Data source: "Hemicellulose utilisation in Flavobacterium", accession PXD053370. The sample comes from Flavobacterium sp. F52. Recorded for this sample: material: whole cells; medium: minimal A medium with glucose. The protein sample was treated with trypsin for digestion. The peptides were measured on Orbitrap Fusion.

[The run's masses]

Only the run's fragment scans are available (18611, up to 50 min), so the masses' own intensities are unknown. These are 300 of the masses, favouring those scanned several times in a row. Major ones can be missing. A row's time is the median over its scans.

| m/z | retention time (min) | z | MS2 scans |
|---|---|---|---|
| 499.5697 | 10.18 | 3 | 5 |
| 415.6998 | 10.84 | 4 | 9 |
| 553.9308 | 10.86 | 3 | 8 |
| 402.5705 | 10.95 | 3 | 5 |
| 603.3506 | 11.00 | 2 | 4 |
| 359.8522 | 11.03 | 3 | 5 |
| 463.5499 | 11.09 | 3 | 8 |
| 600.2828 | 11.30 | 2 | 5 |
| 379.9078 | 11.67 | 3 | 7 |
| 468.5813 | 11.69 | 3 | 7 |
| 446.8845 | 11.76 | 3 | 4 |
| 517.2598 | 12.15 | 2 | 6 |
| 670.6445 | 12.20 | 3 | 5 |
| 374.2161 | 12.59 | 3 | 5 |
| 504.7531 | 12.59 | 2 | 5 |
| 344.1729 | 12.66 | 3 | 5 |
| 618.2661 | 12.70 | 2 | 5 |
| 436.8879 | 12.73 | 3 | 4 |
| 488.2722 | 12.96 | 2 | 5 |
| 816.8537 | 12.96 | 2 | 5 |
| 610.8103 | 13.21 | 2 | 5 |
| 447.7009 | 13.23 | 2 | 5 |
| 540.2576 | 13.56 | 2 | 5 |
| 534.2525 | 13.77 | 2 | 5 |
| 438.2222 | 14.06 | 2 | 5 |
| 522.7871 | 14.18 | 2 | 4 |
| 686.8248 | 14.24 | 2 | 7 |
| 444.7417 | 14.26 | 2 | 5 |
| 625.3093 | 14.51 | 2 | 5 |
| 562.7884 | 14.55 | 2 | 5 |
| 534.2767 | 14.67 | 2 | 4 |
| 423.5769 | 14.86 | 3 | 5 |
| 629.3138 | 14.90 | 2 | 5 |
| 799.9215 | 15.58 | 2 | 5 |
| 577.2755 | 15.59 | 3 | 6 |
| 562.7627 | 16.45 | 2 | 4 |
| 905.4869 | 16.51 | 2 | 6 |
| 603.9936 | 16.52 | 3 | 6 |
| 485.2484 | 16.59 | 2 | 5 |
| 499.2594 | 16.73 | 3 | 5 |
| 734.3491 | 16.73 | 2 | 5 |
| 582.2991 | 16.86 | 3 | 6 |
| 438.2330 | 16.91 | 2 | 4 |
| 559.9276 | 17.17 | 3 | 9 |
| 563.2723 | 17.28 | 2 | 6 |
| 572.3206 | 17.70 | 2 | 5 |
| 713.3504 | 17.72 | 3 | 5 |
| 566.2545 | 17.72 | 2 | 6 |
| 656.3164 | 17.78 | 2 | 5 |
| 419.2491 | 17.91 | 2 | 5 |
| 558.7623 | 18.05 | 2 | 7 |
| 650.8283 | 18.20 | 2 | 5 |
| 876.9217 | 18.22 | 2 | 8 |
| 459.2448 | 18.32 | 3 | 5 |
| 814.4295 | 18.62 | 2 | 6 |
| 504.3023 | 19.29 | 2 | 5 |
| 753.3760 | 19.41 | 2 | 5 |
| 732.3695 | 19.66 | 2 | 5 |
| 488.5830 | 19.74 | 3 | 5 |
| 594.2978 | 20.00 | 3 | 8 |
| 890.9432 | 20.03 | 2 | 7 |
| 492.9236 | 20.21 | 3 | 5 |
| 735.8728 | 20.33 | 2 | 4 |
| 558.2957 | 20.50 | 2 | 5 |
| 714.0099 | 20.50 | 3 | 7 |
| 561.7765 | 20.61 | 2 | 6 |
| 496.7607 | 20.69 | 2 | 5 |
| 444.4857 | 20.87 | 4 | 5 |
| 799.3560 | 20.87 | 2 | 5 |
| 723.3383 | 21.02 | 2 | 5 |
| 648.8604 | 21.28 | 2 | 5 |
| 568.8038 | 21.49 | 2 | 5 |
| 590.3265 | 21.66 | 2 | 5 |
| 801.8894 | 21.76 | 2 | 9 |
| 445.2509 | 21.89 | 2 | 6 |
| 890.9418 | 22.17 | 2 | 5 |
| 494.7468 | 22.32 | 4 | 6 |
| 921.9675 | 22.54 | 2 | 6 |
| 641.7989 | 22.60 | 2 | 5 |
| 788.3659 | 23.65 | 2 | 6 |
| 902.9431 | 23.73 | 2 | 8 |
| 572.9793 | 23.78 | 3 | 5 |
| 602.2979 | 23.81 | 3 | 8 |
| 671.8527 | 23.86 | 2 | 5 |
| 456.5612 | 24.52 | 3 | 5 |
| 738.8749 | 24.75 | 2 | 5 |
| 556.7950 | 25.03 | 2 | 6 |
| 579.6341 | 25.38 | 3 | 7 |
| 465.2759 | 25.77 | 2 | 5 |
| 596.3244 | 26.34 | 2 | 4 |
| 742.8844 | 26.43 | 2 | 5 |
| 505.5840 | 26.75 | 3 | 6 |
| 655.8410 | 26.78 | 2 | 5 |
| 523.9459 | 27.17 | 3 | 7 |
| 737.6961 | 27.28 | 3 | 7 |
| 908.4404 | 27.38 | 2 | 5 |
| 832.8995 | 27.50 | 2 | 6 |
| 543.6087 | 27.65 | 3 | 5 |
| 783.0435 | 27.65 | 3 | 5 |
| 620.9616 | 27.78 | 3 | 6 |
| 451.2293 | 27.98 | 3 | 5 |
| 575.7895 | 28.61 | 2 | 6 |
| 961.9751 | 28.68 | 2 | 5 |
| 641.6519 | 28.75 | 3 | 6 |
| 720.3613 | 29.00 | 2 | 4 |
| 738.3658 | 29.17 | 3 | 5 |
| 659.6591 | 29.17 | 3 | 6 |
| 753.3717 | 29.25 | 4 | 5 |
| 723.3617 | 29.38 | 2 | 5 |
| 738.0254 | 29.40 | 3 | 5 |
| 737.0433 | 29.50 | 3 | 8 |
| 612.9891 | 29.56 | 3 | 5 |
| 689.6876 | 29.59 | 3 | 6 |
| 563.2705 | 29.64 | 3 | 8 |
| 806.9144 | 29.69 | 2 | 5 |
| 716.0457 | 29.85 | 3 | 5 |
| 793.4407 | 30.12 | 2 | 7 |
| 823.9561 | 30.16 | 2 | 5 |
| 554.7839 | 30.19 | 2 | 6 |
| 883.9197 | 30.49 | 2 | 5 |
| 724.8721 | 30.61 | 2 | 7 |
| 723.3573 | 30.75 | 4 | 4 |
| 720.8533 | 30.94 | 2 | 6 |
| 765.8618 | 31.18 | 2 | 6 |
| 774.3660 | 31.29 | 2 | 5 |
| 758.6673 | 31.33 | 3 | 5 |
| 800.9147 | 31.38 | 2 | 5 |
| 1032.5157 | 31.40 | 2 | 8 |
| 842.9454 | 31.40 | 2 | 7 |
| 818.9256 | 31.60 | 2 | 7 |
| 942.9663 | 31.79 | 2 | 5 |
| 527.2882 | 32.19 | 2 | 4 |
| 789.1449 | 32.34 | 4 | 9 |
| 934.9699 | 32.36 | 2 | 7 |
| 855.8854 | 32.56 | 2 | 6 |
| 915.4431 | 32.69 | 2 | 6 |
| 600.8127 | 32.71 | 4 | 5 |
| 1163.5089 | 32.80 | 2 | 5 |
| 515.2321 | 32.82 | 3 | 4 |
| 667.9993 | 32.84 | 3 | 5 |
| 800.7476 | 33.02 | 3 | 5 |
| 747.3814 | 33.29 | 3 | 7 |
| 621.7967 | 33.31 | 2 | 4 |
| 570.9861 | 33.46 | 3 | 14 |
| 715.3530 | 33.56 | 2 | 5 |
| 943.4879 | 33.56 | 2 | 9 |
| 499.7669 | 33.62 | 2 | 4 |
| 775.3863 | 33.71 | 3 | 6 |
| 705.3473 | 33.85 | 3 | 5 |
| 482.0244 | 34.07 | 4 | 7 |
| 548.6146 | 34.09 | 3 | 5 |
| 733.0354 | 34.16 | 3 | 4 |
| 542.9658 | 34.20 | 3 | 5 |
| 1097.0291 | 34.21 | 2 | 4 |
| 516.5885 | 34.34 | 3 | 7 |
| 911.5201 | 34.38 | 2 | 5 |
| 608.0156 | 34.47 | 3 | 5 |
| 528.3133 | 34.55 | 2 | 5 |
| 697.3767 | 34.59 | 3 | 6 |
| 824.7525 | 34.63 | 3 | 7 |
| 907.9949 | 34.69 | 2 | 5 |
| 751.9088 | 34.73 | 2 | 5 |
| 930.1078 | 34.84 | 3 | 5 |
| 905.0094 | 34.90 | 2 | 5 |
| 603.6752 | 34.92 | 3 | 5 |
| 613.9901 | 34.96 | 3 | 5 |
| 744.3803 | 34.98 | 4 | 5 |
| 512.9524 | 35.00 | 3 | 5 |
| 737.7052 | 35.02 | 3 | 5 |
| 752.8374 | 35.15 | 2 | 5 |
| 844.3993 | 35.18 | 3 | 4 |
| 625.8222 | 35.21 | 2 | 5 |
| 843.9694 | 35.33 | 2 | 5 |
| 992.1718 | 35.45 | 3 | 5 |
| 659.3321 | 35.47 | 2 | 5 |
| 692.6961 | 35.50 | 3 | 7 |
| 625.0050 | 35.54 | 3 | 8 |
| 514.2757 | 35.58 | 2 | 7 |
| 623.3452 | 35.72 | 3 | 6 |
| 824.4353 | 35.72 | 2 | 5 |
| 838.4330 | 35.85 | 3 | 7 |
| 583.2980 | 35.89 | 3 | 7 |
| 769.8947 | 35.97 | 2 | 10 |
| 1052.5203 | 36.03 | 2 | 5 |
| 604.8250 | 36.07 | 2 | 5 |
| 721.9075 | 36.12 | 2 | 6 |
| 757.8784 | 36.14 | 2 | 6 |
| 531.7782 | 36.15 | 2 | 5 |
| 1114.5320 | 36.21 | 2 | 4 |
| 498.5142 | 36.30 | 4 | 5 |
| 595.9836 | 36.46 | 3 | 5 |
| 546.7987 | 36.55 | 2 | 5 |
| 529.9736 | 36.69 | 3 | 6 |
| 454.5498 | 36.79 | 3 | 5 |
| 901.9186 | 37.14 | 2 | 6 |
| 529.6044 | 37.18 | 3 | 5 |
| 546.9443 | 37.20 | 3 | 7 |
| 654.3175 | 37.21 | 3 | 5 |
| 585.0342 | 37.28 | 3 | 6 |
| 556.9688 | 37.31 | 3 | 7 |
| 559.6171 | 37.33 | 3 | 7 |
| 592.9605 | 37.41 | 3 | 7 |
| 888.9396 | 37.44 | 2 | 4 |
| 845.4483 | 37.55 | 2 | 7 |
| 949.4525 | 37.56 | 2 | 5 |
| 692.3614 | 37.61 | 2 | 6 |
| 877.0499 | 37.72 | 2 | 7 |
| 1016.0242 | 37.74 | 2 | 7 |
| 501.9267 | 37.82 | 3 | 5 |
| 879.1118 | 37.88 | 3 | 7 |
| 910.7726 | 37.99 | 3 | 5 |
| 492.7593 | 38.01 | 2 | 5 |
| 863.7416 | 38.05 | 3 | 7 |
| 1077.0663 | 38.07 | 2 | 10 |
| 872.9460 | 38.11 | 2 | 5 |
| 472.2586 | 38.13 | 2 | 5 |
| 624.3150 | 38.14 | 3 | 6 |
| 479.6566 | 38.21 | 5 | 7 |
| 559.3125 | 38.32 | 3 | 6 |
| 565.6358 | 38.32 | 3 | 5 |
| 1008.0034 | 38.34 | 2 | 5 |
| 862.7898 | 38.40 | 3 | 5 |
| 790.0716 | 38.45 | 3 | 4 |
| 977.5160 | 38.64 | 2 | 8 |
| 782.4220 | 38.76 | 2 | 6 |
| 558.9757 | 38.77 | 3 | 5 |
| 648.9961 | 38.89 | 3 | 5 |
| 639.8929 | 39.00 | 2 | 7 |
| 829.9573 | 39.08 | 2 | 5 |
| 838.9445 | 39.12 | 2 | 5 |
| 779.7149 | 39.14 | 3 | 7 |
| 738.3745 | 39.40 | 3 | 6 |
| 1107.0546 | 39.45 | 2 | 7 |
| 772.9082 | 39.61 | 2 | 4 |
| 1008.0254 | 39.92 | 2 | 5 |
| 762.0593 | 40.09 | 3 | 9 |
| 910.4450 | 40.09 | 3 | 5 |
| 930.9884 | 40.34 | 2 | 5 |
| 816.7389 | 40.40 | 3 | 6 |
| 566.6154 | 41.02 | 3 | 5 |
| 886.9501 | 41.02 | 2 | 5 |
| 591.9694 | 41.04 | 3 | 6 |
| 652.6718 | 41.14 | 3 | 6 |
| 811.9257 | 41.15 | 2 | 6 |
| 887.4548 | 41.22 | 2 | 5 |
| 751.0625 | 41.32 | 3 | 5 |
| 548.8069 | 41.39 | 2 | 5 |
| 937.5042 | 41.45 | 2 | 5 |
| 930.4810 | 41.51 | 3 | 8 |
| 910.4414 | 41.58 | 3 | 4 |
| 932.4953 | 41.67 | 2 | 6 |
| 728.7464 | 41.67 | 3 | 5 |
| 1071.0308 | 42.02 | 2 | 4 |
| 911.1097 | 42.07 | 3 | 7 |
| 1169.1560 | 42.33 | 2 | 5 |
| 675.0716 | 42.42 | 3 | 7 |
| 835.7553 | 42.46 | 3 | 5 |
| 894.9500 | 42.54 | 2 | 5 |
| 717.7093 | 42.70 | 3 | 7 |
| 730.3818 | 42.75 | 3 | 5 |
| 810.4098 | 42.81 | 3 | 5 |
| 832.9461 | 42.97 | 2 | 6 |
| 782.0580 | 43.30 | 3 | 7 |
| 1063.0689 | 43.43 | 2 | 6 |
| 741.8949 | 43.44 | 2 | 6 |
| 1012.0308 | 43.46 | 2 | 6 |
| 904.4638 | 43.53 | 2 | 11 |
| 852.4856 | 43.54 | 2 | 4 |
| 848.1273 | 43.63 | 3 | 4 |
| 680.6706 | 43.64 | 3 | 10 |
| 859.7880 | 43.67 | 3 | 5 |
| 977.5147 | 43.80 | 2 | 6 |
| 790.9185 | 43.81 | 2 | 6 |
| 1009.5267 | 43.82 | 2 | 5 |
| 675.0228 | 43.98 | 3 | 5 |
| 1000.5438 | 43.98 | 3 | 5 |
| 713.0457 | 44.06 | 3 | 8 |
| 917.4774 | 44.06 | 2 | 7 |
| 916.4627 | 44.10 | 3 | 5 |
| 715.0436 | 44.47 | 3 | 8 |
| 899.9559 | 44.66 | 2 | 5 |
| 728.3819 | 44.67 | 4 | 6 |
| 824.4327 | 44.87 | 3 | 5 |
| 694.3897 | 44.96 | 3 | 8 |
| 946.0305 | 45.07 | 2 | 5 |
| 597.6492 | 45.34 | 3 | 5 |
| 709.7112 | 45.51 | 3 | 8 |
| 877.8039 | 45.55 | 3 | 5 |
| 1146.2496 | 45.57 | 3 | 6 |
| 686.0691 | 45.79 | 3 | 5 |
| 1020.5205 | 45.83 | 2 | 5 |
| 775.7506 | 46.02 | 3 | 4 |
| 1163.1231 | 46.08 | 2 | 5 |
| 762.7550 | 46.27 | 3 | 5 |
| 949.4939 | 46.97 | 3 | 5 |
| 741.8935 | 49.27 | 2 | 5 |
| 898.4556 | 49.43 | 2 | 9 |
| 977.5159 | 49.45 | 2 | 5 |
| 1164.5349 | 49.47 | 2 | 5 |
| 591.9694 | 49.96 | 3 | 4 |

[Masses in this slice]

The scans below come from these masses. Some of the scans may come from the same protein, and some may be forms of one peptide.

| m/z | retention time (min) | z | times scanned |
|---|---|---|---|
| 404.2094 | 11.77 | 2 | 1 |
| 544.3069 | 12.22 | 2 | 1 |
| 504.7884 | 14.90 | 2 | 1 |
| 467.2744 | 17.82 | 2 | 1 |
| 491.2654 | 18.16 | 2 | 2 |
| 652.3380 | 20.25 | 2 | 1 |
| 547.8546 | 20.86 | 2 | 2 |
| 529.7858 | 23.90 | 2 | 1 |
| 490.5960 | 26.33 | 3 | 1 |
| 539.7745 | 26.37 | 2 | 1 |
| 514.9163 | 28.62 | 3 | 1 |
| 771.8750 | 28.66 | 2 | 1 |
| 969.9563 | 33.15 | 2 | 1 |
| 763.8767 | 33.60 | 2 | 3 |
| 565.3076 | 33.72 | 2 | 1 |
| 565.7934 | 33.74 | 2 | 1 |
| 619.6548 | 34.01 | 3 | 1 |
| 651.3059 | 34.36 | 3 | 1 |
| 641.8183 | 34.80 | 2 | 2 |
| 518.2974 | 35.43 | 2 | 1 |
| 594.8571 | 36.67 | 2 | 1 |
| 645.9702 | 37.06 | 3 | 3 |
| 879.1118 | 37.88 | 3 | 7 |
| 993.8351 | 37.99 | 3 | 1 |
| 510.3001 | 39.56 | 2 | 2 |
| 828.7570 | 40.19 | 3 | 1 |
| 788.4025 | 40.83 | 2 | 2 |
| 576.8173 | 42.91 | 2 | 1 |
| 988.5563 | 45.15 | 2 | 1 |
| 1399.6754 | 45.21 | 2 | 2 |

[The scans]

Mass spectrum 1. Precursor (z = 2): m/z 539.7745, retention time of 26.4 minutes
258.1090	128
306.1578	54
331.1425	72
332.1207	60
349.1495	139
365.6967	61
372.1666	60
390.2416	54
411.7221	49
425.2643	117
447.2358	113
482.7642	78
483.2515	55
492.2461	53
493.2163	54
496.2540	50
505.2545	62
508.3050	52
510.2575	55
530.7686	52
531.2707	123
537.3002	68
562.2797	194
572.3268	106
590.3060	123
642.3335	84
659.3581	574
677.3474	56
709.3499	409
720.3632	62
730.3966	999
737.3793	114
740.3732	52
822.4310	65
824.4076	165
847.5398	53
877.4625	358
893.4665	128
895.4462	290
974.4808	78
Potential peptides: {"NSFASFHIR": 0.99}
Source protein: Chloroplast import component protein (Tic20) (BB050_00198, A0AAC9CYI3, Flavobacterium anhuiense)
Fragment ions:
m/z 730.3966: y6
m/z 659.3581: y5
m/z 877.4625: y7
m/z 349.1495: b3
m/z 425.2643: y3
m/z 572.3268: y4
m/z 642.3335: y5-17
m/z 331.1425: b3-18
m/z 365.6967: y6^2
m/z 332.1207: b3-17
m/z 372.1666: int(SFH)
m/z 530.7686: prec-18^2

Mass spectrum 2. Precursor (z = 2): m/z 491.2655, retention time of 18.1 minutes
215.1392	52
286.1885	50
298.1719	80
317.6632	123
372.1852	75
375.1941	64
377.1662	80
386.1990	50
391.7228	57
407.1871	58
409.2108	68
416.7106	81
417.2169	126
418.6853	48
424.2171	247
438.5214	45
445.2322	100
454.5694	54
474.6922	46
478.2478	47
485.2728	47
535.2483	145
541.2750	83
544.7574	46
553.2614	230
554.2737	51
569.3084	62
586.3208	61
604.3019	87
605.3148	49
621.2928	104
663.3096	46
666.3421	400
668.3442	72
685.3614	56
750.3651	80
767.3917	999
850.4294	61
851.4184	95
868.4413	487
Potential peptides: {"ITTIENKY": 0.90}
Source protein: Ribosomal silencing factor RsfS (rsfS, A0A444VUI6, Flavobacterium anhuiense)
Fragment ions:
m/z 767.3917: y6
m/z 868.4413: y7
m/z 666.3421: y5
m/z 424.2171: y3
m/z 553.2614: y4
m/z 535.2483: y4-18
m/z 445.2322: int(TTIE)
m/z 851.4184: y7-17
m/z 298.1719: b3-18
m/z 750.3651: y6-17
m/z 372.1852: int(ENK)
m/z 375.1941: y6-18^2
m/z 850.4294: y7-18
m/z 407.1871: y3-17
m/z 391.7228: b7-18^2
m/z 215.1392: b2
m/z 485.2728: int(IENK)

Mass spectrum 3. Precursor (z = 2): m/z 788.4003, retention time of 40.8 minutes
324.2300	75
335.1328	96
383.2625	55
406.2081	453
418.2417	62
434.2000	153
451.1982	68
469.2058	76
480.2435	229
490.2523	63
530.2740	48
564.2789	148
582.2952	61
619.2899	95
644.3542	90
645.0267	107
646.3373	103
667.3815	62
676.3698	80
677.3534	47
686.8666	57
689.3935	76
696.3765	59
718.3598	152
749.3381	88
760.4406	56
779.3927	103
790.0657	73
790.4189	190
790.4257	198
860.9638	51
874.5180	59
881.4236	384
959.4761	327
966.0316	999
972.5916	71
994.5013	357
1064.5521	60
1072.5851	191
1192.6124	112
Potential peptides: {"FGYTILYVEDVEK": 0.99}
Fragment ions:
m/z 881.4236: y7
m/z 994.5013: y8
m/z 718.3598: y6
m/z 564.2789: b5-18
m/z 779.3927: prec-18^2
m/z 619.2899: y5
m/z 469.2058: b4
m/z 451.1982: b4-18
m/z 490.2523: y4
m/z 582.2952: b5
m/z 677.3534: b6-18

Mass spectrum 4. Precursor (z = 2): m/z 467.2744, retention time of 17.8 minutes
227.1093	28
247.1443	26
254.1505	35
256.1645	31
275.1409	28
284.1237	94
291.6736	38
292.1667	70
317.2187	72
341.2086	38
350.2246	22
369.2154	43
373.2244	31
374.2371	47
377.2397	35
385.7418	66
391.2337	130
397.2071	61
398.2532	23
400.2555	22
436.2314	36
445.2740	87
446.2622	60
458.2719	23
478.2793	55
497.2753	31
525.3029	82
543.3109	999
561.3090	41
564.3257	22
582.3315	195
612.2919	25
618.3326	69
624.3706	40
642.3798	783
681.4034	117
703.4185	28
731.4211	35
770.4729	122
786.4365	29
Potential peptides: {"YKVPEGLK": 0.99}
Source protein: Uroporphyrinogen-III synthase (BB050_01962, A0A1G5K631, Flavobacterium anhuiense)
Fragment ions:
m/z 543.3109: y5
m/z 642.3798: y6
m/z 391.2337: b3
m/z 770.4729: y7
m/z 284.1237: int(PEG)
m/z 525.3029: y5-18
m/z 317.2187: y3
m/z 292.1667: b2
m/z 385.7418: y7^2
m/z 397.2071: int(PEGL)
m/z 446.2622: y4
m/z 624.3706: y6-18
m/z 373.2244: b3-18
m/z 275.1409: b2-17
m/z 458.2719: prec-18^2

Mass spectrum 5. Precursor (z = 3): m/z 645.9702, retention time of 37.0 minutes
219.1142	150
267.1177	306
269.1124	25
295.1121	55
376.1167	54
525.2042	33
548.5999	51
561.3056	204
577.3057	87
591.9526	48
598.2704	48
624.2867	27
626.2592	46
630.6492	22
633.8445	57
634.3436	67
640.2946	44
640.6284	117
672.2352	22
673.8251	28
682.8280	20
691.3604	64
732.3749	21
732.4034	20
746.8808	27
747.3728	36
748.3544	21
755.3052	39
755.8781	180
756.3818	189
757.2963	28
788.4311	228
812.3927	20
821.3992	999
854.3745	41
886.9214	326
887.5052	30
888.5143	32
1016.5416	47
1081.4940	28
Potential peptides: {"YMMEDIHEVGGIPAVM[Oxidation]K": 0.99}
Source protein: Dihydroxy-acid dehydratase (ilvD, A0AAC9D341, Flavobacterium anhuiense)
Fragment ions:
m/z 821.3992: y15^2
m/z 886.9214: y16^2
m/z 267.1177: a2
m/z 788.4311: y8
m/z 561.3056: y5
m/z 756.3818: y14^2 M+1
m/z 755.8781: y14^2
m/z 577.3057: y11^2
m/z 634.3436: y12^2 M+1
m/z 691.3604: y13^2
m/z 633.8445: y12^2
m/z 295.1121: b2
m/z 376.1167: int(MED)
m/z 1016.5416: y10
m/z 640.2946: prec-17^3
m/z 747.3728: y14-17^2
m/z 525.2042: b8^2
m/z 888.5143: y9 M+1
m/z 887.5052: y9
m/z 746.8808: y14-18^2
m/z 812.3927: y15-18^2

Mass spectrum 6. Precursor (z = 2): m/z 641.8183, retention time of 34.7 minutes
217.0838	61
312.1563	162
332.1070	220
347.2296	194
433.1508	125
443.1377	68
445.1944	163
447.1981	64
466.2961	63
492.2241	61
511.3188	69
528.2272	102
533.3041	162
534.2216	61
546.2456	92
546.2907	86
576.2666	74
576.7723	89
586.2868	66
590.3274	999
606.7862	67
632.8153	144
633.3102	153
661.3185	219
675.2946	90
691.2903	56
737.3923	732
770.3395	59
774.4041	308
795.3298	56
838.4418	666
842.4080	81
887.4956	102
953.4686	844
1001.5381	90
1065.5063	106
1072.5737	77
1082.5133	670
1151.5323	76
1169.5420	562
Potential peptides: {"LSEDTFGWTVK": 0.99}
Source protein: a variant or close relative of Branched-chain-amino-acid aminotransferase (NU08_0353, A0A444W5E2, Flavobacterium anhuiense)
Fragment ions:
m/z 590.3274: y5
m/z 953.4686: y8
m/z 737.3923: y6
m/z 1082.5133: y9
m/z 838.4418: y7
m/z 1169.5420: y10
m/z 332.1070: int(SED)
m/z 347.2296: y3
m/z 445.1944: b4
m/z 312.1563: b3-18
m/z 533.3041: y4
m/z 633.3102: prec-17^2
m/z 632.8153: prec-18^2
m/z 528.2272: b5-18
m/z 546.2456: b5
m/z 675.2946: b6-18
m/z 576.7723: y10-17^2
m/z 1151.5323: y10-18
m/z 576.2666: y10-18^2
m/z 492.2241: int(TFGW)

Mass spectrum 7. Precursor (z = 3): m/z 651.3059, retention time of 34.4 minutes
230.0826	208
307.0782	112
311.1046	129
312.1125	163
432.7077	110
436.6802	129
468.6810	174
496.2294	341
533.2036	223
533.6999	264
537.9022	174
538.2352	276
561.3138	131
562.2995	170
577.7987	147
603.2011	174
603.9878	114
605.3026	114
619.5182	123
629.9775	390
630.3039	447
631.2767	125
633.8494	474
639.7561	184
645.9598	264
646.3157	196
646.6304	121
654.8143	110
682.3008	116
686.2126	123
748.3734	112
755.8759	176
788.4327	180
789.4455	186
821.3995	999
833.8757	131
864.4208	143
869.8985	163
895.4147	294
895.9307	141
Compared with scan 5, this peptide measures about 16.01 Da heavier. The peaks in common include scan 5's y8, y12^2, y14^2 and y15^2. Moved by the same mass, divided by the ion's charge: that scan's b8^2 to 533.2036.
Potential peptides: {"YM[Oxidation]MEDIHEVGGIPAVM[Oxidation]K": 0.99}
Source protein: Dihydroxy-acid dehydratase (ilvD, A0AAC9D341, Flavobacterium anhuiense)
Fragment ions:
m/z 821.3995: y15^2
m/z 633.8494: y12^2
m/z 533.2036: b8^2
m/z 639.7561: b11^2
m/z 788.4327: y8
m/z 755.8759: y14^2
m/z 468.6810: b7^2
m/z 311.1046: b2
m/z 686.2126: b5

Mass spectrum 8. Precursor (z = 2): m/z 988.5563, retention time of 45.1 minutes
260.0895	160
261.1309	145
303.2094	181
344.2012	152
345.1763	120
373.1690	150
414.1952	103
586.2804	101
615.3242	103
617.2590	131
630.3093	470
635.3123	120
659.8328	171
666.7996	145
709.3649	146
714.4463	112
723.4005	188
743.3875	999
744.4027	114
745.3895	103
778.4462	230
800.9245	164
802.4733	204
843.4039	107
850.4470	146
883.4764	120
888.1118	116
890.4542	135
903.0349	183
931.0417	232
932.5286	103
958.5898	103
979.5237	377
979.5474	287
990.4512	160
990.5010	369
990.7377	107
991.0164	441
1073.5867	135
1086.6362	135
Potential peptides: {"N[Deamidated]GSLKEIFGAGTAAVISVIK": 0.85}
Source protein: Branched-chain-amino-acid aminotransferase (NU08_0353, A0A444W5E2, Flavobacterium anhuiense)
Fragment ions:
m/z 743.3875: b7
m/z 630.3093: b6
m/z 979.5474: prec-18^2
m/z 931.0417: y19^2
m/z 802.4733: y16^2
m/z 659.8328: b14^2
m/z 800.9245: b17-17^2
m/z 260.0895: b3
m/z 373.1690: b4
m/z 709.3649: b15^2
m/z 850.4470: b18-17^2
m/z 890.4542: b8
m/z 1086.6362: y12
m/z 345.1763: a4
m/z 958.5898: y10

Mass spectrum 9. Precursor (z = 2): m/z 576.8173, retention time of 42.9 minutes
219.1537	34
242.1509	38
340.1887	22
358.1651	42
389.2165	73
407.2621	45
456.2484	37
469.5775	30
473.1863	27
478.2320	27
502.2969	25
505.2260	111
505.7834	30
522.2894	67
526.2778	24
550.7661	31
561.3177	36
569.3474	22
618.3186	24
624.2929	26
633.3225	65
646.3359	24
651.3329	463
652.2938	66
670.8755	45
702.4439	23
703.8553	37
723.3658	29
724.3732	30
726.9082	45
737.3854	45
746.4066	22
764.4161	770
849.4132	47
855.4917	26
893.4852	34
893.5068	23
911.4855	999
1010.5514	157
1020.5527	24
Potential peptides: {"AAVFLEDFLK": 0.99}
Source protein: Peptidase family M28 (SAMN02927916_3524, A0ABY0LZL7, Flavobacterium anhuiense)
Fragment ions:
m/z 911.4855: y7
m/z 764.4161: y6
m/z 651.3329: y5
m/z 1010.5514: y8
m/z 505.2260: int(FLED)
m/z 389.2165: b4
m/z 522.2894: y4
m/z 633.3225: y5-18
m/z 407.2621: y3
m/z 242.1509: b3
m/z 456.2484: y7^2
m/z 505.7834: y8^2
m/z 502.2969: b5
m/z 746.4066: y6-18

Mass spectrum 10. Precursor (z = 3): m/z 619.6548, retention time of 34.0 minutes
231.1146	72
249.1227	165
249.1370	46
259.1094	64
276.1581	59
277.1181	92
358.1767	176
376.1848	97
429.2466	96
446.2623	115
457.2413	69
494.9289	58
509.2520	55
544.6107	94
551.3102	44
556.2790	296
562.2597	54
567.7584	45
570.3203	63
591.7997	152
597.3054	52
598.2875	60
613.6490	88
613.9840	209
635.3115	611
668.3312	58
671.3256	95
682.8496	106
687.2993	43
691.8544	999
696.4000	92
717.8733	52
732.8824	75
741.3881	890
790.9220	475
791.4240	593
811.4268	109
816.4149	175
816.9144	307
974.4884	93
Potential peptides: {"EFVVLSAHYDHIGLEK": 0.50, "EFVVLSAHYDHIGIEK": 0.50}
I/L variants: identical fragment masses.
Source protein: Peptidase family M28 (SAMN02927916_3524, A0ABY0LZL7, Flavobacterium anhuiense)
Fragment ions, assuming the first:
m/z 691.8544: y12^2
m/z 741.3881: y13^2
m/z 635.3115: y11^2
m/z 791.4240: y14^2 M+1
m/z 790.9220: y14^2
m/z 556.2790: y9^2
m/z 613.9840: prec-17^3
m/z 358.1767: b3-18
m/z 249.1227: a2
m/z 591.7997: y10^2
m/z 446.2623: y4
m/z 811.4268: y7
m/z 682.8496: y12-18^2
m/z 376.1848: b3
m/z 974.4884: y8
m/z 696.4000: y6
m/z 277.1181: b2
m/z 613.6490: prec-18^3
m/z 732.8824: y13-17^2
m/z 457.2413: b4-18
m/z 259.1094: b2-18
m/z 570.3203: b5-18
m/z 276.1581: y2

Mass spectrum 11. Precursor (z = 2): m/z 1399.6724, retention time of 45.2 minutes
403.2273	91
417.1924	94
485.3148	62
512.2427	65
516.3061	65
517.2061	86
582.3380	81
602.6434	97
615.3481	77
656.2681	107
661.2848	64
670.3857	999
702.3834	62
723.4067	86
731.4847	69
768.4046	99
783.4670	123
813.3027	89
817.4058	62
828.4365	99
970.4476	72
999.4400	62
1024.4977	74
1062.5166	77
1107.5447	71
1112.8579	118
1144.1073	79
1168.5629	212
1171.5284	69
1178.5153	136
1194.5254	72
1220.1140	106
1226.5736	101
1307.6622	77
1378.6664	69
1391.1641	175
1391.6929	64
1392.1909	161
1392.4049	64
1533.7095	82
Potential peptides: {"EGEYFEGPAVVFEGEFEVIPGLQAGK": 0.60}
Source protein: Dihydroxy-acid dehydratase (ilvD, A0AAC9D341, Flavobacterium anhuiense), if the peptide is right
Fragment ions:
m/z 670.3857: y7
m/z 1391.1641: prec-17^2
m/z 1178.5153: b11
m/z 783.4670: y8
m/z 403.2273: y4
m/z 516.3061: y5

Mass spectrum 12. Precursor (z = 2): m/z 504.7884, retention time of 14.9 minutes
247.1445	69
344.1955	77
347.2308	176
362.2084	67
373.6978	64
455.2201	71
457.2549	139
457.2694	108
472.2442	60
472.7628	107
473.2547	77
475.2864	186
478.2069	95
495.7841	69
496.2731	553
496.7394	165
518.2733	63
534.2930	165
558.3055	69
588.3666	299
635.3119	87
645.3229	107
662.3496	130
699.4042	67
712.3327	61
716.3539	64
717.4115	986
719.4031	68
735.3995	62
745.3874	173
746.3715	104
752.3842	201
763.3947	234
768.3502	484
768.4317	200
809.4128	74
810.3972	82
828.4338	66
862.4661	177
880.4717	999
Potential peptides: {"KYELQTVK": 0.99}
Source protein: Outer membrane protein TolC (SAMN02927916_2926, A0ABY0LV08, Flavobacterium anhuiense)
Fragment ions:
m/z 880.4717: y7
m/z 717.4115: y6
m/z 496.2731: prec-17^2
m/z 588.3666: y5
m/z 763.3947: b6
m/z 475.2864: y4
m/z 862.4661: b7
m/z 347.2308: y3
m/z 745.3874: b6-18
m/z 534.2930: b4
m/z 662.3496: b5
m/z 457.2694: y4-18
m/z 645.3229: b5-17
m/z 746.3715: b6-17
m/z 495.7841: prec-18^2
m/z 699.4042: y6-18
m/z 735.3995: a6

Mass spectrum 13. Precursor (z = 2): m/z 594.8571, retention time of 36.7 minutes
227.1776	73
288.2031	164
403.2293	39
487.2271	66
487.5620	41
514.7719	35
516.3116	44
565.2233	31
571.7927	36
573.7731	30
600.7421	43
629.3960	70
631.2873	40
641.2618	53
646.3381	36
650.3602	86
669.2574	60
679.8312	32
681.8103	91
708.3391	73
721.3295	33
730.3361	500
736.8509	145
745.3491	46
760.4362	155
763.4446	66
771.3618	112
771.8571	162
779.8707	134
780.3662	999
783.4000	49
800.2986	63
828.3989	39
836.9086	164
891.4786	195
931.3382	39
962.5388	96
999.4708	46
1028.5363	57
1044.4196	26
Potential peptides: {"ILAQIYQAIR": 0.90}
Source protein: Ribosomal RNA small subunit methyltransferase H (rsmH, A0A8G0KU06, Flavobacterium columnare)
Fragment ions:
m/z 288.2031: y2
m/z 962.5388: y8
m/z 650.3602: y5
m/z 227.1776: b2
m/z 763.4446: y6

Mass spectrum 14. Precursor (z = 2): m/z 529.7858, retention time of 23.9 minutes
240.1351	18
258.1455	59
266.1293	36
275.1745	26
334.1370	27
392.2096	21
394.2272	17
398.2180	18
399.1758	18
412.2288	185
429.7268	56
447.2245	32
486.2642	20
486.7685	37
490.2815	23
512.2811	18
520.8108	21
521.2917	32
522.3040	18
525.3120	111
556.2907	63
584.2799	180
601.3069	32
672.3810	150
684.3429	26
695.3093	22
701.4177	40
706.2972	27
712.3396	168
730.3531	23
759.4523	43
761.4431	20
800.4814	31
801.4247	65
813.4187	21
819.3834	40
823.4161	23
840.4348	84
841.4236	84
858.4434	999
Potential peptides: {"SIGEFLHQK": 0.99}
Source protein: Oxidoreductase (BB050_03022, A0AAC9D172, Flavobacterium anhuiense)
Fragment ions:
m/z 858.4434: y7
m/z 412.2288: y3
m/z 672.3810: y5
m/z 525.3120: y4
m/z 840.4348: y7-18
m/z 841.4236: y7-17
m/z 801.4247: y6
m/z 258.1455: b3
m/z 429.7268: y7^2
m/z 447.2245: int(IGEF)
m/z 334.1370: int(GEF)
m/z 275.1745: y2
m/z 392.2096: y6-18^2
m/z 486.2642: y8^2
m/z 398.2180: int(FLH)
m/z 240.1351: b3-18

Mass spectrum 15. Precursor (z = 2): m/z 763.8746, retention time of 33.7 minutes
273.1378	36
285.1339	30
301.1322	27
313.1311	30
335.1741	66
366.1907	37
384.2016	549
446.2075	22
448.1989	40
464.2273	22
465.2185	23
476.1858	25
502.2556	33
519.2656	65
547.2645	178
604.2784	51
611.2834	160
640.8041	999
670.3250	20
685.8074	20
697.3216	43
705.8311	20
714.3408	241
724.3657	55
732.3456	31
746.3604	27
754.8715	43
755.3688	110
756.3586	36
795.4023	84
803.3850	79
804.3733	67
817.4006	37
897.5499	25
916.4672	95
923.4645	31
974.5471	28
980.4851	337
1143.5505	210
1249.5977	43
Potential peptides: {"VFHYGQAIFEGMK": 0.99}
Source protein: Branched-chain-amino-acid aminotransferase (NU08_0353, A0A444W5E2, Flavobacterium anhuiense)
Fragment ions:
m/z 640.8041: y11^2
m/z 384.2016: b3
m/z 980.4851: y9
m/z 714.3408: y12^2
m/z 1143.5505: y10
m/z 547.2645: b4
m/z 611.2834: y5
m/z 755.3688: prec-17^2
m/z 916.4672: b8
m/z 795.4023: y7
m/z 803.3850: b7
m/z 335.1741: y3
m/z 724.3657: y6
m/z 754.8715: prec-18^2
m/z 1249.5977: b11
m/z 448.1989: int(FHY)
m/z 366.1907: b3-18
m/z 732.3456: b6
m/z 923.4645: y8
m/z 285.1339: int(FH)
m/z 446.2075: y4-18
m/z 705.8311: y12-17^2

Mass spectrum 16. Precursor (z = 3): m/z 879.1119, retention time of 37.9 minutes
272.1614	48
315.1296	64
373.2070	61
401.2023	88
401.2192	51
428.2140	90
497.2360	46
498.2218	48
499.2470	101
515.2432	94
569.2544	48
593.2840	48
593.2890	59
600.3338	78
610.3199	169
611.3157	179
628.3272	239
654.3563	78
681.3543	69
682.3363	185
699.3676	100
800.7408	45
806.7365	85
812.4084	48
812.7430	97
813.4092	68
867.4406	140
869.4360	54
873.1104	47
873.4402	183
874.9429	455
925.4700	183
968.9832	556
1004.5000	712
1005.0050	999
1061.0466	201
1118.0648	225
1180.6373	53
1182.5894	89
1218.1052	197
Potential peptides: {"TVAENLASTPDLQDGQEVIHEIQK": 0.90}
Source protein: Dihydroxy-acid dehydratase (ilvD, A0AAC9D341, Flavobacterium anhuiense)
Fragment ions:
m/z 1005.0050: y18^2 M+1
m/z 1004.5000: y18^2
m/z 968.9832: y17^2
m/z 874.9429: y15^2
m/z 628.3272: b6
m/z 1118.0648: y20^2
m/z 1061.0466: y19^2
m/z 1218.1052: y22^2
m/z 682.3363: b7-17
m/z 873.4402: prec-17^3
m/z 925.4700: y16^2
m/z 610.3199: b6-18
m/z 699.3676: b7
m/z 812.7430: y22^3 M+1
m/z 515.2432: b5
m/z 428.2140: int(AENL)
m/z 1182.5894: y21^2
m/z 401.2023: b4
m/z 600.3338: a6
m/z 654.3563: y5
m/z 681.3543: b7-18
m/z 315.1296: int(AEN)
m/z 373.2070: a4
m/z 869.4360: b9-18
m/z 1180.6373: y10
m/z 812.4084: y22^3
m/z 272.1614: b3
m/z 498.2218: b5-17
m/z 569.2544: int(PDLQD)
m/z 873.1104: prec-18^3
m/z 497.2360: b5-18

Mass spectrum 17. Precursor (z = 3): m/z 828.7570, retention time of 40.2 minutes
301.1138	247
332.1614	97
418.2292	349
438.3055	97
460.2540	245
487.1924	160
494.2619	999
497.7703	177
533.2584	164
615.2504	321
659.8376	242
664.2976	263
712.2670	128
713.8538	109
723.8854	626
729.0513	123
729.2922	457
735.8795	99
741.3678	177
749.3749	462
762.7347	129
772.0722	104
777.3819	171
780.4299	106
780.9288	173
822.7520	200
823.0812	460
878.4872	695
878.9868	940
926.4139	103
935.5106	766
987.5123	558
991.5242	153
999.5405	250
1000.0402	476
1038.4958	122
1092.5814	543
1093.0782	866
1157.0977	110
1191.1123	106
Potential peptides: {"N[Deamidated]GQWQNPVIKPYAPILMDPSSK": 0.95}
Source protein: Branched-chain-amino-acid aminotransferase (NU08_0353, A0A444W5E2, Flavobacterium anhuiense)
Fragment ions:
m/z 494.2619: y9^2
m/z 878.9868: y16^2 M+1
m/z 1093.0782: y19^2 M+1
m/z 935.5106: y17^2
m/z 878.4872: y16^2
m/z 723.8854: y13^2
m/z 987.5123: y9
m/z 1092.5814: y19^2
m/z 1000.0402: y18^2 M+1
m/z 749.3749: b13^2
m/z 823.0812: prec-17^3
m/z 729.2922: b6
m/z 418.2292: y4
m/z 615.2504: b5
m/z 664.2976: y6
m/z 999.5405: y18^2
m/z 301.1138: b3
m/z 460.2540: int(KPYA)
m/z 659.8376: y12^2
m/z 822.7520: prec-18^3
m/z 780.9288: y14^2 M+1
m/z 777.3819: y7
m/z 533.2584: y5
m/z 487.1924: b4
m/z 712.2670: b6-17
m/z 1038.4958: b9
m/z 713.8538: b12^2
m/z 780.4299: y14^2
m/z 332.1614: int(PYA)
m/z 438.3055: int(PVIK)

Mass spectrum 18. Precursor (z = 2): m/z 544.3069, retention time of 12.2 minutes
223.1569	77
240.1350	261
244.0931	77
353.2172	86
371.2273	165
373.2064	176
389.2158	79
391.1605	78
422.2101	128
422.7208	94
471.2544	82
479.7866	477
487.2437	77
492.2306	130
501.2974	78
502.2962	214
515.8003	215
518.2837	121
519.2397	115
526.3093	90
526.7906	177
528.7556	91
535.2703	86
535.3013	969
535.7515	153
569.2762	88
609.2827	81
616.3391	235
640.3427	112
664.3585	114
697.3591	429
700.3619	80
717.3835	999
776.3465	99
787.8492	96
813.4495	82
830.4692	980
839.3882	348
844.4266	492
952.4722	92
Potential peptides: {"EKLTNLQNK": 0.99}
Source protein: a variant or close relative of Branched-chain-amino-acid aminotransferase (NU08_0353, A0A444W5E2, Flavobacterium anhuiense)
Fragment ions:
m/z 717.3835: y6
m/z 830.4692: y7
m/z 535.3013: prec-18^2
m/z 479.7866: y8^2
m/z 240.1350: b2-18
m/z 616.3391: y5
m/z 502.2962: y4
m/z 371.2273: b3
m/z 353.2172: b3-18
m/z 471.2544: b8^2
m/z 813.4495: y7-17
m/z 700.3619: y6-17
m/z 389.2158: y3

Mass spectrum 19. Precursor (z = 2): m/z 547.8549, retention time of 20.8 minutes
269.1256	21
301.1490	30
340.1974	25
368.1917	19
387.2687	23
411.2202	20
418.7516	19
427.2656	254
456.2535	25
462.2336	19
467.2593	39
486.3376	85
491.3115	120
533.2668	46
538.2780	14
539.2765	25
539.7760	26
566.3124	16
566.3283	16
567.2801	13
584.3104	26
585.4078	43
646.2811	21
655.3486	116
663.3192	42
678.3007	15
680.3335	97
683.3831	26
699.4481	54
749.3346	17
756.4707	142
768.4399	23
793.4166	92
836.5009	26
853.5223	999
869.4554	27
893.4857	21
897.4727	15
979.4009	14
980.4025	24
Potential peptides: {"IKPGNVVVIR": 0.99}
Source protein: Dihydroxy-acid dehydratase (ilvD, A0AAC9D341, Flavobacterium anhuiense)
Fragment ions:
m/z 853.5223: y8
m/z 427.2656: y8^2
m/z 756.4707: y7
m/z 491.3115: y9^2
m/z 486.3376: y4
m/z 699.4481: y6
m/z 585.4078: y5
m/z 467.2593: int(PGNVV)
m/z 836.5009: y8-17
m/z 387.2687: y3
m/z 269.1256: int(PGN)
m/z 368.1917: int(PGNV)
m/z 418.7516: y8-17^2
m/z 566.3283: int(PGNVVV)
Likely also present: NSVLFANSNK/2 at m/z 547.29, with b3 301.1490, y5 533.2668, y6 680.3335, y7 793.4166

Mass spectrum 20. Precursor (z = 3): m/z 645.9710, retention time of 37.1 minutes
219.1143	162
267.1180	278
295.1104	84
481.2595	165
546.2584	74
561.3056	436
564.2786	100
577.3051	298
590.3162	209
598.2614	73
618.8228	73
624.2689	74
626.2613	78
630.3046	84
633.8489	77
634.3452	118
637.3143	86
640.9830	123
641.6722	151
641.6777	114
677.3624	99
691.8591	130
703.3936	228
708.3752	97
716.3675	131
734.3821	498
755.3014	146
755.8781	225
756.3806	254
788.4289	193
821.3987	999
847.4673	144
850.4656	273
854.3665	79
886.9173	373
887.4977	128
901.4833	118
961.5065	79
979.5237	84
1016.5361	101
Same precursor as scan 5 and at about the same time. Shared peaks include scan 5's y8, y9, y10, y11^2, y12^2, y14^2, y15^2 and y16^2.
Potential peptides: {"YMMEDIHEVGGIPAVM[Oxidation]K": 0.99}
Source protein: Dihydroxy-acid dehydratase (ilvD, A0AAC9D341, Flavobacterium anhuiense)
Fragment ions:
m/z 821.3987: y15^2
m/z 561.3056: y5
m/z 886.9173: y16^2
m/z 577.3051: y11^2
m/z 267.1180: a2
m/z 756.3806: y14^2 M+1
m/z 755.8781: y14^2
m/z 788.4289: y8
m/z 887.4977: y9
m/z 634.3452: y12^2 M+1
m/z 1016.5361: y10
m/z 295.1104: b2
m/z 633.8489: y12^2

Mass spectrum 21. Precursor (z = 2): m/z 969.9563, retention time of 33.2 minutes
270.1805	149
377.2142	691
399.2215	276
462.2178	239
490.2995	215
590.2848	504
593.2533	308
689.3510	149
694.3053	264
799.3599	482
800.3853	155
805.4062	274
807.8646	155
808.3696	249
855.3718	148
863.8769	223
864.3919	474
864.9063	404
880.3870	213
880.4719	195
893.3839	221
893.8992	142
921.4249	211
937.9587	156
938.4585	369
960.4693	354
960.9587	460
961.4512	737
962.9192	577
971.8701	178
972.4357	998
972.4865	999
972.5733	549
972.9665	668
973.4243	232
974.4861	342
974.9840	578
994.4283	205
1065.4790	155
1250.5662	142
Potential peptides: {"VLETM[Oxidation]VDTNDEWITTR": 0.90}
Fragment ions:
m/z 961.4512: prec-17^2
m/z 377.2142: y3
m/z 590.2848: b5
m/z 799.3599: y13^2
m/z 960.9587: prec-18^2
m/z 805.4062: y6
m/z 863.8769: y14^2
m/z 490.2995: y4
m/z 937.9587: prec-64^2
m/z 689.3510: b6
m/z 855.3718: y14-17^2
m/z 1250.5662: y10

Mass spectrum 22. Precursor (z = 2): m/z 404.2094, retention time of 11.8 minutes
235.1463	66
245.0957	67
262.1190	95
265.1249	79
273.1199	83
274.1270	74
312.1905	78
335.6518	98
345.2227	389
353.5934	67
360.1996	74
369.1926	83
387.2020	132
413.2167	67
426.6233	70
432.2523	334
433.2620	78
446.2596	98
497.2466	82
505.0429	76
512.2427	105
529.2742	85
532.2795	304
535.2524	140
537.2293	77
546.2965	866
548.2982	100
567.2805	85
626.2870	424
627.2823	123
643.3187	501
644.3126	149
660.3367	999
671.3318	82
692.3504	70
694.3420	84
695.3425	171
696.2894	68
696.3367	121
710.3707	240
Potential peptides: {"FNNSAVR": 0.98}
Source protein: Branched-chain-amino-acid aminotransferase (NU08_0353, A0A444W5E2, Flavobacterium anhuiense)
Fragment ions:
m/z 660.3367: y6
m/z 546.2965: y5
m/z 643.3187: y6-17
m/z 345.2227: y3
m/z 432.2523: y4
m/z 262.1190: b2
m/z 529.2742: y5-17
m/z 273.1199: int(NSA)
m/z 245.0957: b2-17

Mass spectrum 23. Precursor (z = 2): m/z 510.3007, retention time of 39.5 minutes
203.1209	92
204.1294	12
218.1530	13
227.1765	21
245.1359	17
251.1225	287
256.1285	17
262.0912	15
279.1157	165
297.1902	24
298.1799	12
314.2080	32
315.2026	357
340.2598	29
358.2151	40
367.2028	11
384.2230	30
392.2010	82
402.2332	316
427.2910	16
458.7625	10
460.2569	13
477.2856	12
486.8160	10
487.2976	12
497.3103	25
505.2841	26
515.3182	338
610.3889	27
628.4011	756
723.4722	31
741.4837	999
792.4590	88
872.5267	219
Potential peptides: {"FMILLSPAK": 0.99}
Source protein: Branched-chain-amino-acid aminotransferase (NU08_0353, A0A444W5E2, Flavobacterium anhuiense)
Fragment ions:
m/z 741.4837: y7
m/z 628.4011: y6
m/z 315.2026: y3
m/z 515.3182: y5
m/z 402.2332: y4
m/z 251.1225: a2
m/z 872.5267: y8
m/z 279.1157: b2
m/z 392.2010: b3
m/z 358.2151: int(MIL)
m/z 314.2080: int(LLS)
m/z 723.4722: y7-18
m/z 384.2230: y4-18
m/z 340.2598: int(ILL)
m/z 610.3889: y6-18
m/z 505.2841: b4
m/z 497.3103: y5-18
m/z 297.1902: y3-18
m/z 227.1765: int(IL)
m/z 256.1285: int(SPA)
m/z 427.2910: int(ILLS)
m/z 477.2856: a4

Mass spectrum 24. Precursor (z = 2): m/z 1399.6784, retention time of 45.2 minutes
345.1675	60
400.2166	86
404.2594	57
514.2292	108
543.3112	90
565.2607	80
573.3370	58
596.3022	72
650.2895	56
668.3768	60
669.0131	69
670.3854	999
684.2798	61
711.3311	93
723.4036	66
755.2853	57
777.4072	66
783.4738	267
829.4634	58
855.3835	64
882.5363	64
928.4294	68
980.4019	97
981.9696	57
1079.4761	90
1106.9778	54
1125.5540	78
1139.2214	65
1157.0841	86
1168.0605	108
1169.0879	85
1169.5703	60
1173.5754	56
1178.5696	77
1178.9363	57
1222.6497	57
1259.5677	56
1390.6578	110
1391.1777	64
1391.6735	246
Potential peptides: {"EGEYFEGPAVVFEGEFEVIPGLQAGK": 0.90}
Source protein: Dihydroxy-acid dehydratase (ilvD, A0AAC9D341, Flavobacterium anhuiense)
Fragment ions:
m/z 670.3854: y7
m/z 783.4738: y8
m/z 1390.6578: prec-18^2
m/z 980.4019: b9
m/z 1079.4761: b10
m/z 882.5363: y9
m/z 1391.1777: prec-17^2
m/z 573.3370: y6
m/z 755.2853: b6

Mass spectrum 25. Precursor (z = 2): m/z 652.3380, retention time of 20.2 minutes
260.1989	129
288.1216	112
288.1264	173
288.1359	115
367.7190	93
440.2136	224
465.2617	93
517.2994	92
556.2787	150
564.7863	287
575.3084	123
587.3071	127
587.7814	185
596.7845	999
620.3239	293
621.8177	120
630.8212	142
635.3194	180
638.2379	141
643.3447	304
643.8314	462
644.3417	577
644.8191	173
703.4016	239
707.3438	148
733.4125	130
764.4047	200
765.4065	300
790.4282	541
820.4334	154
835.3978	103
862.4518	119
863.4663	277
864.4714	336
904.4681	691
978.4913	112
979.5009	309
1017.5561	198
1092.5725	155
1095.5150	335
Potential peptides: no peptide assigned

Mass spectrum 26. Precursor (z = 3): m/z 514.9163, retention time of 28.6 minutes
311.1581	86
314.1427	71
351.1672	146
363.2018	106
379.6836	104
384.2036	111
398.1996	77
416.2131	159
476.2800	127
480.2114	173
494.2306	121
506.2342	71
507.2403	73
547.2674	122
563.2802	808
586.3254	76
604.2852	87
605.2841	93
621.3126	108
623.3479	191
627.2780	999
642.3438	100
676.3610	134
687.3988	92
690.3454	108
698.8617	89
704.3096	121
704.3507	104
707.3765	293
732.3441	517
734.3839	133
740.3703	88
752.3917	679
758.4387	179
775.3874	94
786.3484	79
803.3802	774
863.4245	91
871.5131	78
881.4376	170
Compared with scan 15, this peptide measures about 15.99 Da heavier. Shared peaks include that scan's b3, b4, b6 and b7. Shifted by that mass: scan 15's y3 to 351.1672, y5 to 627.2780.
Potential peptides: {"VFHYGQAIFEGM[Oxidation]K": 0.99}
Source protein: Branched-chain-amino-acid aminotransferase (NU08_0353, A0A444W5E2, Flavobacterium anhuiense)
Fragment ions:
m/z 627.2780: y5
m/z 563.2802: y5-64
m/z 803.3802: b7
m/z 732.3441: b6
m/z 480.2114: y4
m/z 416.2131: y4-64
m/z 351.1672: y3
m/z 676.3610: y6-64
m/z 547.2674: b4
m/z 384.2036: b3
m/z 704.3507: a6
m/z 775.3874: a7
m/z 604.2852: b5
m/z 786.3484: b7-17
m/z 314.1427: y5^2
Likely also present: FEEFLTSR/2 at m/z 514.75, with y4 476.2800, y5 623.3479, y6 752.3917, y7 881.4376

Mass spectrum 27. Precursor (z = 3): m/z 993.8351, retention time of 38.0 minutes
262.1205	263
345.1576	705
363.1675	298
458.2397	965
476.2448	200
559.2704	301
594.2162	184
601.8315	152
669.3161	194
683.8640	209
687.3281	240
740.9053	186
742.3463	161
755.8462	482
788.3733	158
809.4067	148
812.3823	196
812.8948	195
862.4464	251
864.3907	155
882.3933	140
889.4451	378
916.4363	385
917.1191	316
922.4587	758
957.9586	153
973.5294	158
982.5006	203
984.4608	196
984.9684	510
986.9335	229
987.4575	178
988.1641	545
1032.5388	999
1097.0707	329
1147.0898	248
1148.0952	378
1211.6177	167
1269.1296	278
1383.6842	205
Potential peptides: {"TITQDQTQPAAQAM[Oxidation]LYGIGLTEEDLKK": 0.90}
Source protein: Dihydroxy-acid dehydratase (ilvD, A0AAC9D341, Flavobacterium anhuiense)
Fragment ions:
m/z 922.4587: y25^3
m/z 988.1641: prec-17^3
m/z 916.4363: b8
m/z 559.2704: b5
m/z 862.4464: y7
m/z 1147.0898: y21^2
m/z 687.3281: b6
m/z 669.3161: b6-18
m/z 788.3733: b7
m/z 601.8315: y11^2

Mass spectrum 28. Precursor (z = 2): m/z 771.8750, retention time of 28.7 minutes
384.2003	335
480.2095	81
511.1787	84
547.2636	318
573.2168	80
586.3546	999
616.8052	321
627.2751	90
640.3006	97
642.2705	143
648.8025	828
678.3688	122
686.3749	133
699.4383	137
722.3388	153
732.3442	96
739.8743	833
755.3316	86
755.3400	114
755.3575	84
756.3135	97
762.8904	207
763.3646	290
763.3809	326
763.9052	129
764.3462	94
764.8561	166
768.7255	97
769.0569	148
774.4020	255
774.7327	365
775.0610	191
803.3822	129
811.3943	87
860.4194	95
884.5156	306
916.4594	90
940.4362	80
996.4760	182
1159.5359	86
The same neutral mass as scan 26, in a different charge state and at about the same time. Shared peaks include scan 26's b3, b4, b6, b7, y4 and y5.
Potential peptides: {"VFHYGQAIFEGM[Oxidation]K": 0.99}
Source protein: Branched-chain-amino-acid aminotransferase (NU08_0353, A0A444W5E2, Flavobacterium anhuiense)
Fragment ions:
m/z 739.8743: prec-64^2
m/z 648.8025: y11^2
m/z 384.2003: b3
m/z 616.8052: y11-64^2
m/z 547.2636: b4
m/z 763.3646: prec-17^2
m/z 996.4760: y9
m/z 722.3388: y12^2
m/z 803.3822: b7
m/z 732.3442: b6
m/z 627.2751: y5
m/z 916.4594: b8
m/z 811.3943: y7
m/z 1159.5359: y10
m/z 480.2095: y4

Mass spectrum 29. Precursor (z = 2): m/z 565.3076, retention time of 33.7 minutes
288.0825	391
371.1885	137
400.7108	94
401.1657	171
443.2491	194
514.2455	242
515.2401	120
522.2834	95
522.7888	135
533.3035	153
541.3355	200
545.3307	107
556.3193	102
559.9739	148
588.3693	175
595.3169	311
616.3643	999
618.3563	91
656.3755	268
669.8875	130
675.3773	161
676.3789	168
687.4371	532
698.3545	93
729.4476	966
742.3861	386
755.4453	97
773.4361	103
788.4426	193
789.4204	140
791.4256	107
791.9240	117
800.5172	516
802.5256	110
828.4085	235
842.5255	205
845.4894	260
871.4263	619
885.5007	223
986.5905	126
Potential peptides: {"DGDLIAIDAVK": 0.90}
Source protein: Dihydroxy-acid dehydratase (ilvD, A0AAC9D341, Flavobacterium anhuiense)
Fragment ions:
m/z 616.3643: y6
m/z 729.4476: y7
m/z 288.0825: b3
m/z 514.2455: b5
m/z 842.5255: y8
m/z 401.1657: b4
m/z 371.1885: int(AIDA)
m/z 545.3307: y5

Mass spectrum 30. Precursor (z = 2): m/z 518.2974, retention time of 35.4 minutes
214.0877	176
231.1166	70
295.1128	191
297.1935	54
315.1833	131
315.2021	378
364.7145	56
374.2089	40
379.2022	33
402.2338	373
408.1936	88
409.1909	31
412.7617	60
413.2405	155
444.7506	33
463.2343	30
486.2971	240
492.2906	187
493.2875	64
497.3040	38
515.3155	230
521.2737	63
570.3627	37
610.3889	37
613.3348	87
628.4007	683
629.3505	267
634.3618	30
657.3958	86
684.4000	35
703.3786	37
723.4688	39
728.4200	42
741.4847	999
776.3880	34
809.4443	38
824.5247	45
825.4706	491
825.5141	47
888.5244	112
Against scan 23, the neutral mass is about 15.99 Da heavier. Shared peaks include that scan's y3, y4, y5, y6 and y7. Shifted by that mass: that scan's b2 to 295.1128, b3 to 408.1936, b4 to 521.2737, y8 to 888.5244.
Potential peptides: {"FM[Oxidation]ILLSPAK": 0.99}
Source protein: Branched-chain-amino-acid aminotransferase (NU08_0353, A0A444W5E2, Flavobacterium anhuiense)
Fragment ions:
m/z 741.4847: y7
m/z 628.4007: y6
m/z 315.2021: y3
m/z 402.2338: y4
m/z 486.2971: prec-64^2
m/z 515.3155: y5
m/z 295.1128: b2
m/z 888.5244: y8
m/z 408.1936: b3
m/z 657.3958: b6-64
m/z 521.2737: b4
m/z 297.1935: y3-18
m/z 824.5247: y8-64
m/z 374.2089: int(M[Oxidation]IL)
m/z 723.4688: y7-18
m/z 497.3040: y5-18
m/z 570.3627: b5-64
m/z 703.3786: b6-18
m/z 610.3889: y6-18
m/z 634.3618: b5

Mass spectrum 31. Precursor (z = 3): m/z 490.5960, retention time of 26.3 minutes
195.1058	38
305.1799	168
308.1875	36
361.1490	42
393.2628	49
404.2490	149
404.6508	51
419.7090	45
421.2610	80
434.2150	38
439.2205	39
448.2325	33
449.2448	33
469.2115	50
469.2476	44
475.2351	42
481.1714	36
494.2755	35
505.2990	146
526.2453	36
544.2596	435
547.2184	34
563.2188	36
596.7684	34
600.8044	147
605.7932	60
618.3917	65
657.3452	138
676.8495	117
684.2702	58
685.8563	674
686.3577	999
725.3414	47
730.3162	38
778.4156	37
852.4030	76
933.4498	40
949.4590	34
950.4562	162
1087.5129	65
Potential peptides: {"VGLIHGDC[Carbamidomethyl]LTVTGK": 0.99}
Source protein: Dihydroxy-acid dehydratase (ilvD, A0AAC9D341, Flavobacterium anhuiense)
Fragment ions:
m/z 686.3577: y13^2 M+1
m/z 685.8563: y13^2
m/z 544.2596: y10^2
m/z 305.1799: y3
m/z 950.4562: y9
m/z 404.2490: y4
m/z 600.8044: y11^2
m/z 505.2990: y5
m/z 657.3452: y12^2
m/z 676.8495: y13-18^2
m/z 852.4030: b8
m/z 618.3917: y6
m/z 1087.5129: y10
m/z 933.4498: y9-17
m/z 778.4156: y7

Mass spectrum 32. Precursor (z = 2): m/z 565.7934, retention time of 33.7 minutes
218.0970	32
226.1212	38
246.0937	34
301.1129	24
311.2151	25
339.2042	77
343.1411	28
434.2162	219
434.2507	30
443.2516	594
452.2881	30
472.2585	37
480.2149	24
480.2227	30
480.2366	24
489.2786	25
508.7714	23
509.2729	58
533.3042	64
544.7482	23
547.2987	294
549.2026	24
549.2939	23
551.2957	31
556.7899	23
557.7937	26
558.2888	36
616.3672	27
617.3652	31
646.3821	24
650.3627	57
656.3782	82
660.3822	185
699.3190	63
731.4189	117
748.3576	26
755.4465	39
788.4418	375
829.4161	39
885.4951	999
Potential peptides: {"NMPGALIAMGR": 0.98}
Source protein: Dihydroxy-acid dehydratase (ilvD, A0AAC9D341, Flavobacterium anhuiense)
Fragment ions:
m/z 885.4951: y9
m/z 443.2516: y9^2
m/z 788.4418: y8
m/z 547.2987: y5
m/z 434.2162: y4
m/z 660.3822: y6
m/z 731.4189: y7
m/z 339.2042: int(PGAL)
m/z 246.0937: b2
m/z 218.0970: a2
m/z 452.2881: int(PGALI)
m/z 343.1411: b3
m/z 556.7899: prec-18^2
m/z 508.7714: y10^2

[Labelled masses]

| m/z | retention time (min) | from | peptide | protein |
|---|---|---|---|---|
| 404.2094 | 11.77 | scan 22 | FNNSAVR | Branched-chain-amino-acid aminotransferase (A0A444W5E2) |
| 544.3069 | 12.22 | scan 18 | EKLTNLQNK | a variant or close relative of Branched-chain-amino-acid aminotransferase (A0A444W5E2) |
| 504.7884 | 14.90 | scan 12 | KYELQTVK | Outer membrane protein TolC (A0ABY0LV08) |
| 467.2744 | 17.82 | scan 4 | YKVPEGLK | Uroporphyrinogen-III synthase (A0A1G5K631) |
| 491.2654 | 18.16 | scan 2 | ITTIENKY | rsfS |
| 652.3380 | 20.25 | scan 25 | unassigned | - |
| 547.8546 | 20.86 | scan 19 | IKPGNVVVIR | ilvD |
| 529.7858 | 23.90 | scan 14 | SIGEFLHQK | Oxidoreductase (A0AAC9D172) |
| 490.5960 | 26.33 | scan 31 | VGLIHGDC[Carbamidomethyl]LTVTGK | ilvD |
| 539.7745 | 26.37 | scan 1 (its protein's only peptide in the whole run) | NSFASFHIR | Chloroplast import component protein (Tic20) (A0AAC9CYI3) (rests on one peptide) |
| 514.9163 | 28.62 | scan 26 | VFHYGQAIFEGM[Oxidation]K | Branched-chain-amino-acid aminotransferase (A0A444W5E2) |
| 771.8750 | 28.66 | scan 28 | VFHYGQAIFEGM[Oxidation]K | Branched-chain-amino-acid aminotransferase (A0A444W5E2) |
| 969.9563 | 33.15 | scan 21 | VLETM[Oxidation]VDTNDEWITTR | - |
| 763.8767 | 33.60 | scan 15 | VFHYGQAIFEGMK | Branched-chain-amino-acid aminotransferase (A0A444W5E2) |
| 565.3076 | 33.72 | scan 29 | DGDLIAIDAVK | ilvD |
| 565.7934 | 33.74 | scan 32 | NMPGALIAMGR | ilvD |
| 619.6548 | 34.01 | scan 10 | EFVVLSAHYDHIGLEK (I or L uncertain) | Peptidase family M28 (A0ABY0LZL7) |
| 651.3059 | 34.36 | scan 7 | YM[Oxidation]MEDIHEVGGIPAVM[Oxidation]K | ilvD |
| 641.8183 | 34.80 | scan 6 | LSEDTFGWTVK | a variant or close relative of Branched-chain-amino-acid aminotransferase (A0A444W5E2) |
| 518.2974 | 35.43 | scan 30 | FM[Oxidation]ILLSPAK | Branched-chain-amino-acid aminotransferase (A0A444W5E2) |
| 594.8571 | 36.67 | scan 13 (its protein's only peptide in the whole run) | ILAQIYQAIR | rsmH (rests on one peptide) |
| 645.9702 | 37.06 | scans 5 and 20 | YMMEDIHEVGGIPAVM[Oxidation]K | ilvD |
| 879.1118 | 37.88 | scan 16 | TVAENLASTPDLQDGQEVIHEIQK | ilvD |
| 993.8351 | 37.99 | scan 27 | TITQDQTQPAAQAM[Oxidation]LYGIGLTEEDLKK | ilvD |
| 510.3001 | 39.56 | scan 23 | FMILLSPAK | Branched-chain-amino-acid aminotransferase (A0A444W5E2) |
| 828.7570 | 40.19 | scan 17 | N[Deamidated]GQWQNPVIKPYAPILMDPSSK | Branched-chain-amino-acid aminotransferase (A0A444W5E2) |
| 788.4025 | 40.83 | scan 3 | FGYTILYVEDVEK | - |
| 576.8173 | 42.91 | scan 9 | AAVFLEDFLK | Peptidase family M28 (A0ABY0LZL7) |
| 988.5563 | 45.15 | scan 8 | N[Deamidated]GSLKEIFGAGTAAVISVIK | Branched-chain-amino-acid aminotransferase (A0A444W5E2) |
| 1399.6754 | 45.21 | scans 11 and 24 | EGEYFEGPAVVFEGEFEVIPGLQAGK | ilvD |

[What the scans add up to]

- Scans 5, 7, 16, 19, 20, 24, 27, 29, 31 and 32: 8 peptides of Dihydroxy-acid dehydratase (ilvD, A0AAC9D341, Flavobacterium anhuiense). These scans cover residues 9-35, 126-136, 313-329, 334-371, 399-434 and 498-508 of its 557 residues. Scan 11 may belong here too.
- Scans 6, 8, 15, 17, 18, 22, 23, 26, 28 and 30: 7 peptides of Branched-chain-amino-acid aminotransferase (NU08_0353, A0A444W5E2, Flavobacterium anhuiense) or of its close relatives.
- Scans 9 and 10: 2 peptides of Peptidase family M28 (SAMN02927916_3524, A0ABY0LZL7, Flavobacterium anhuiense). These scans cover residues 70-79 and 118-133 of its 325 residues.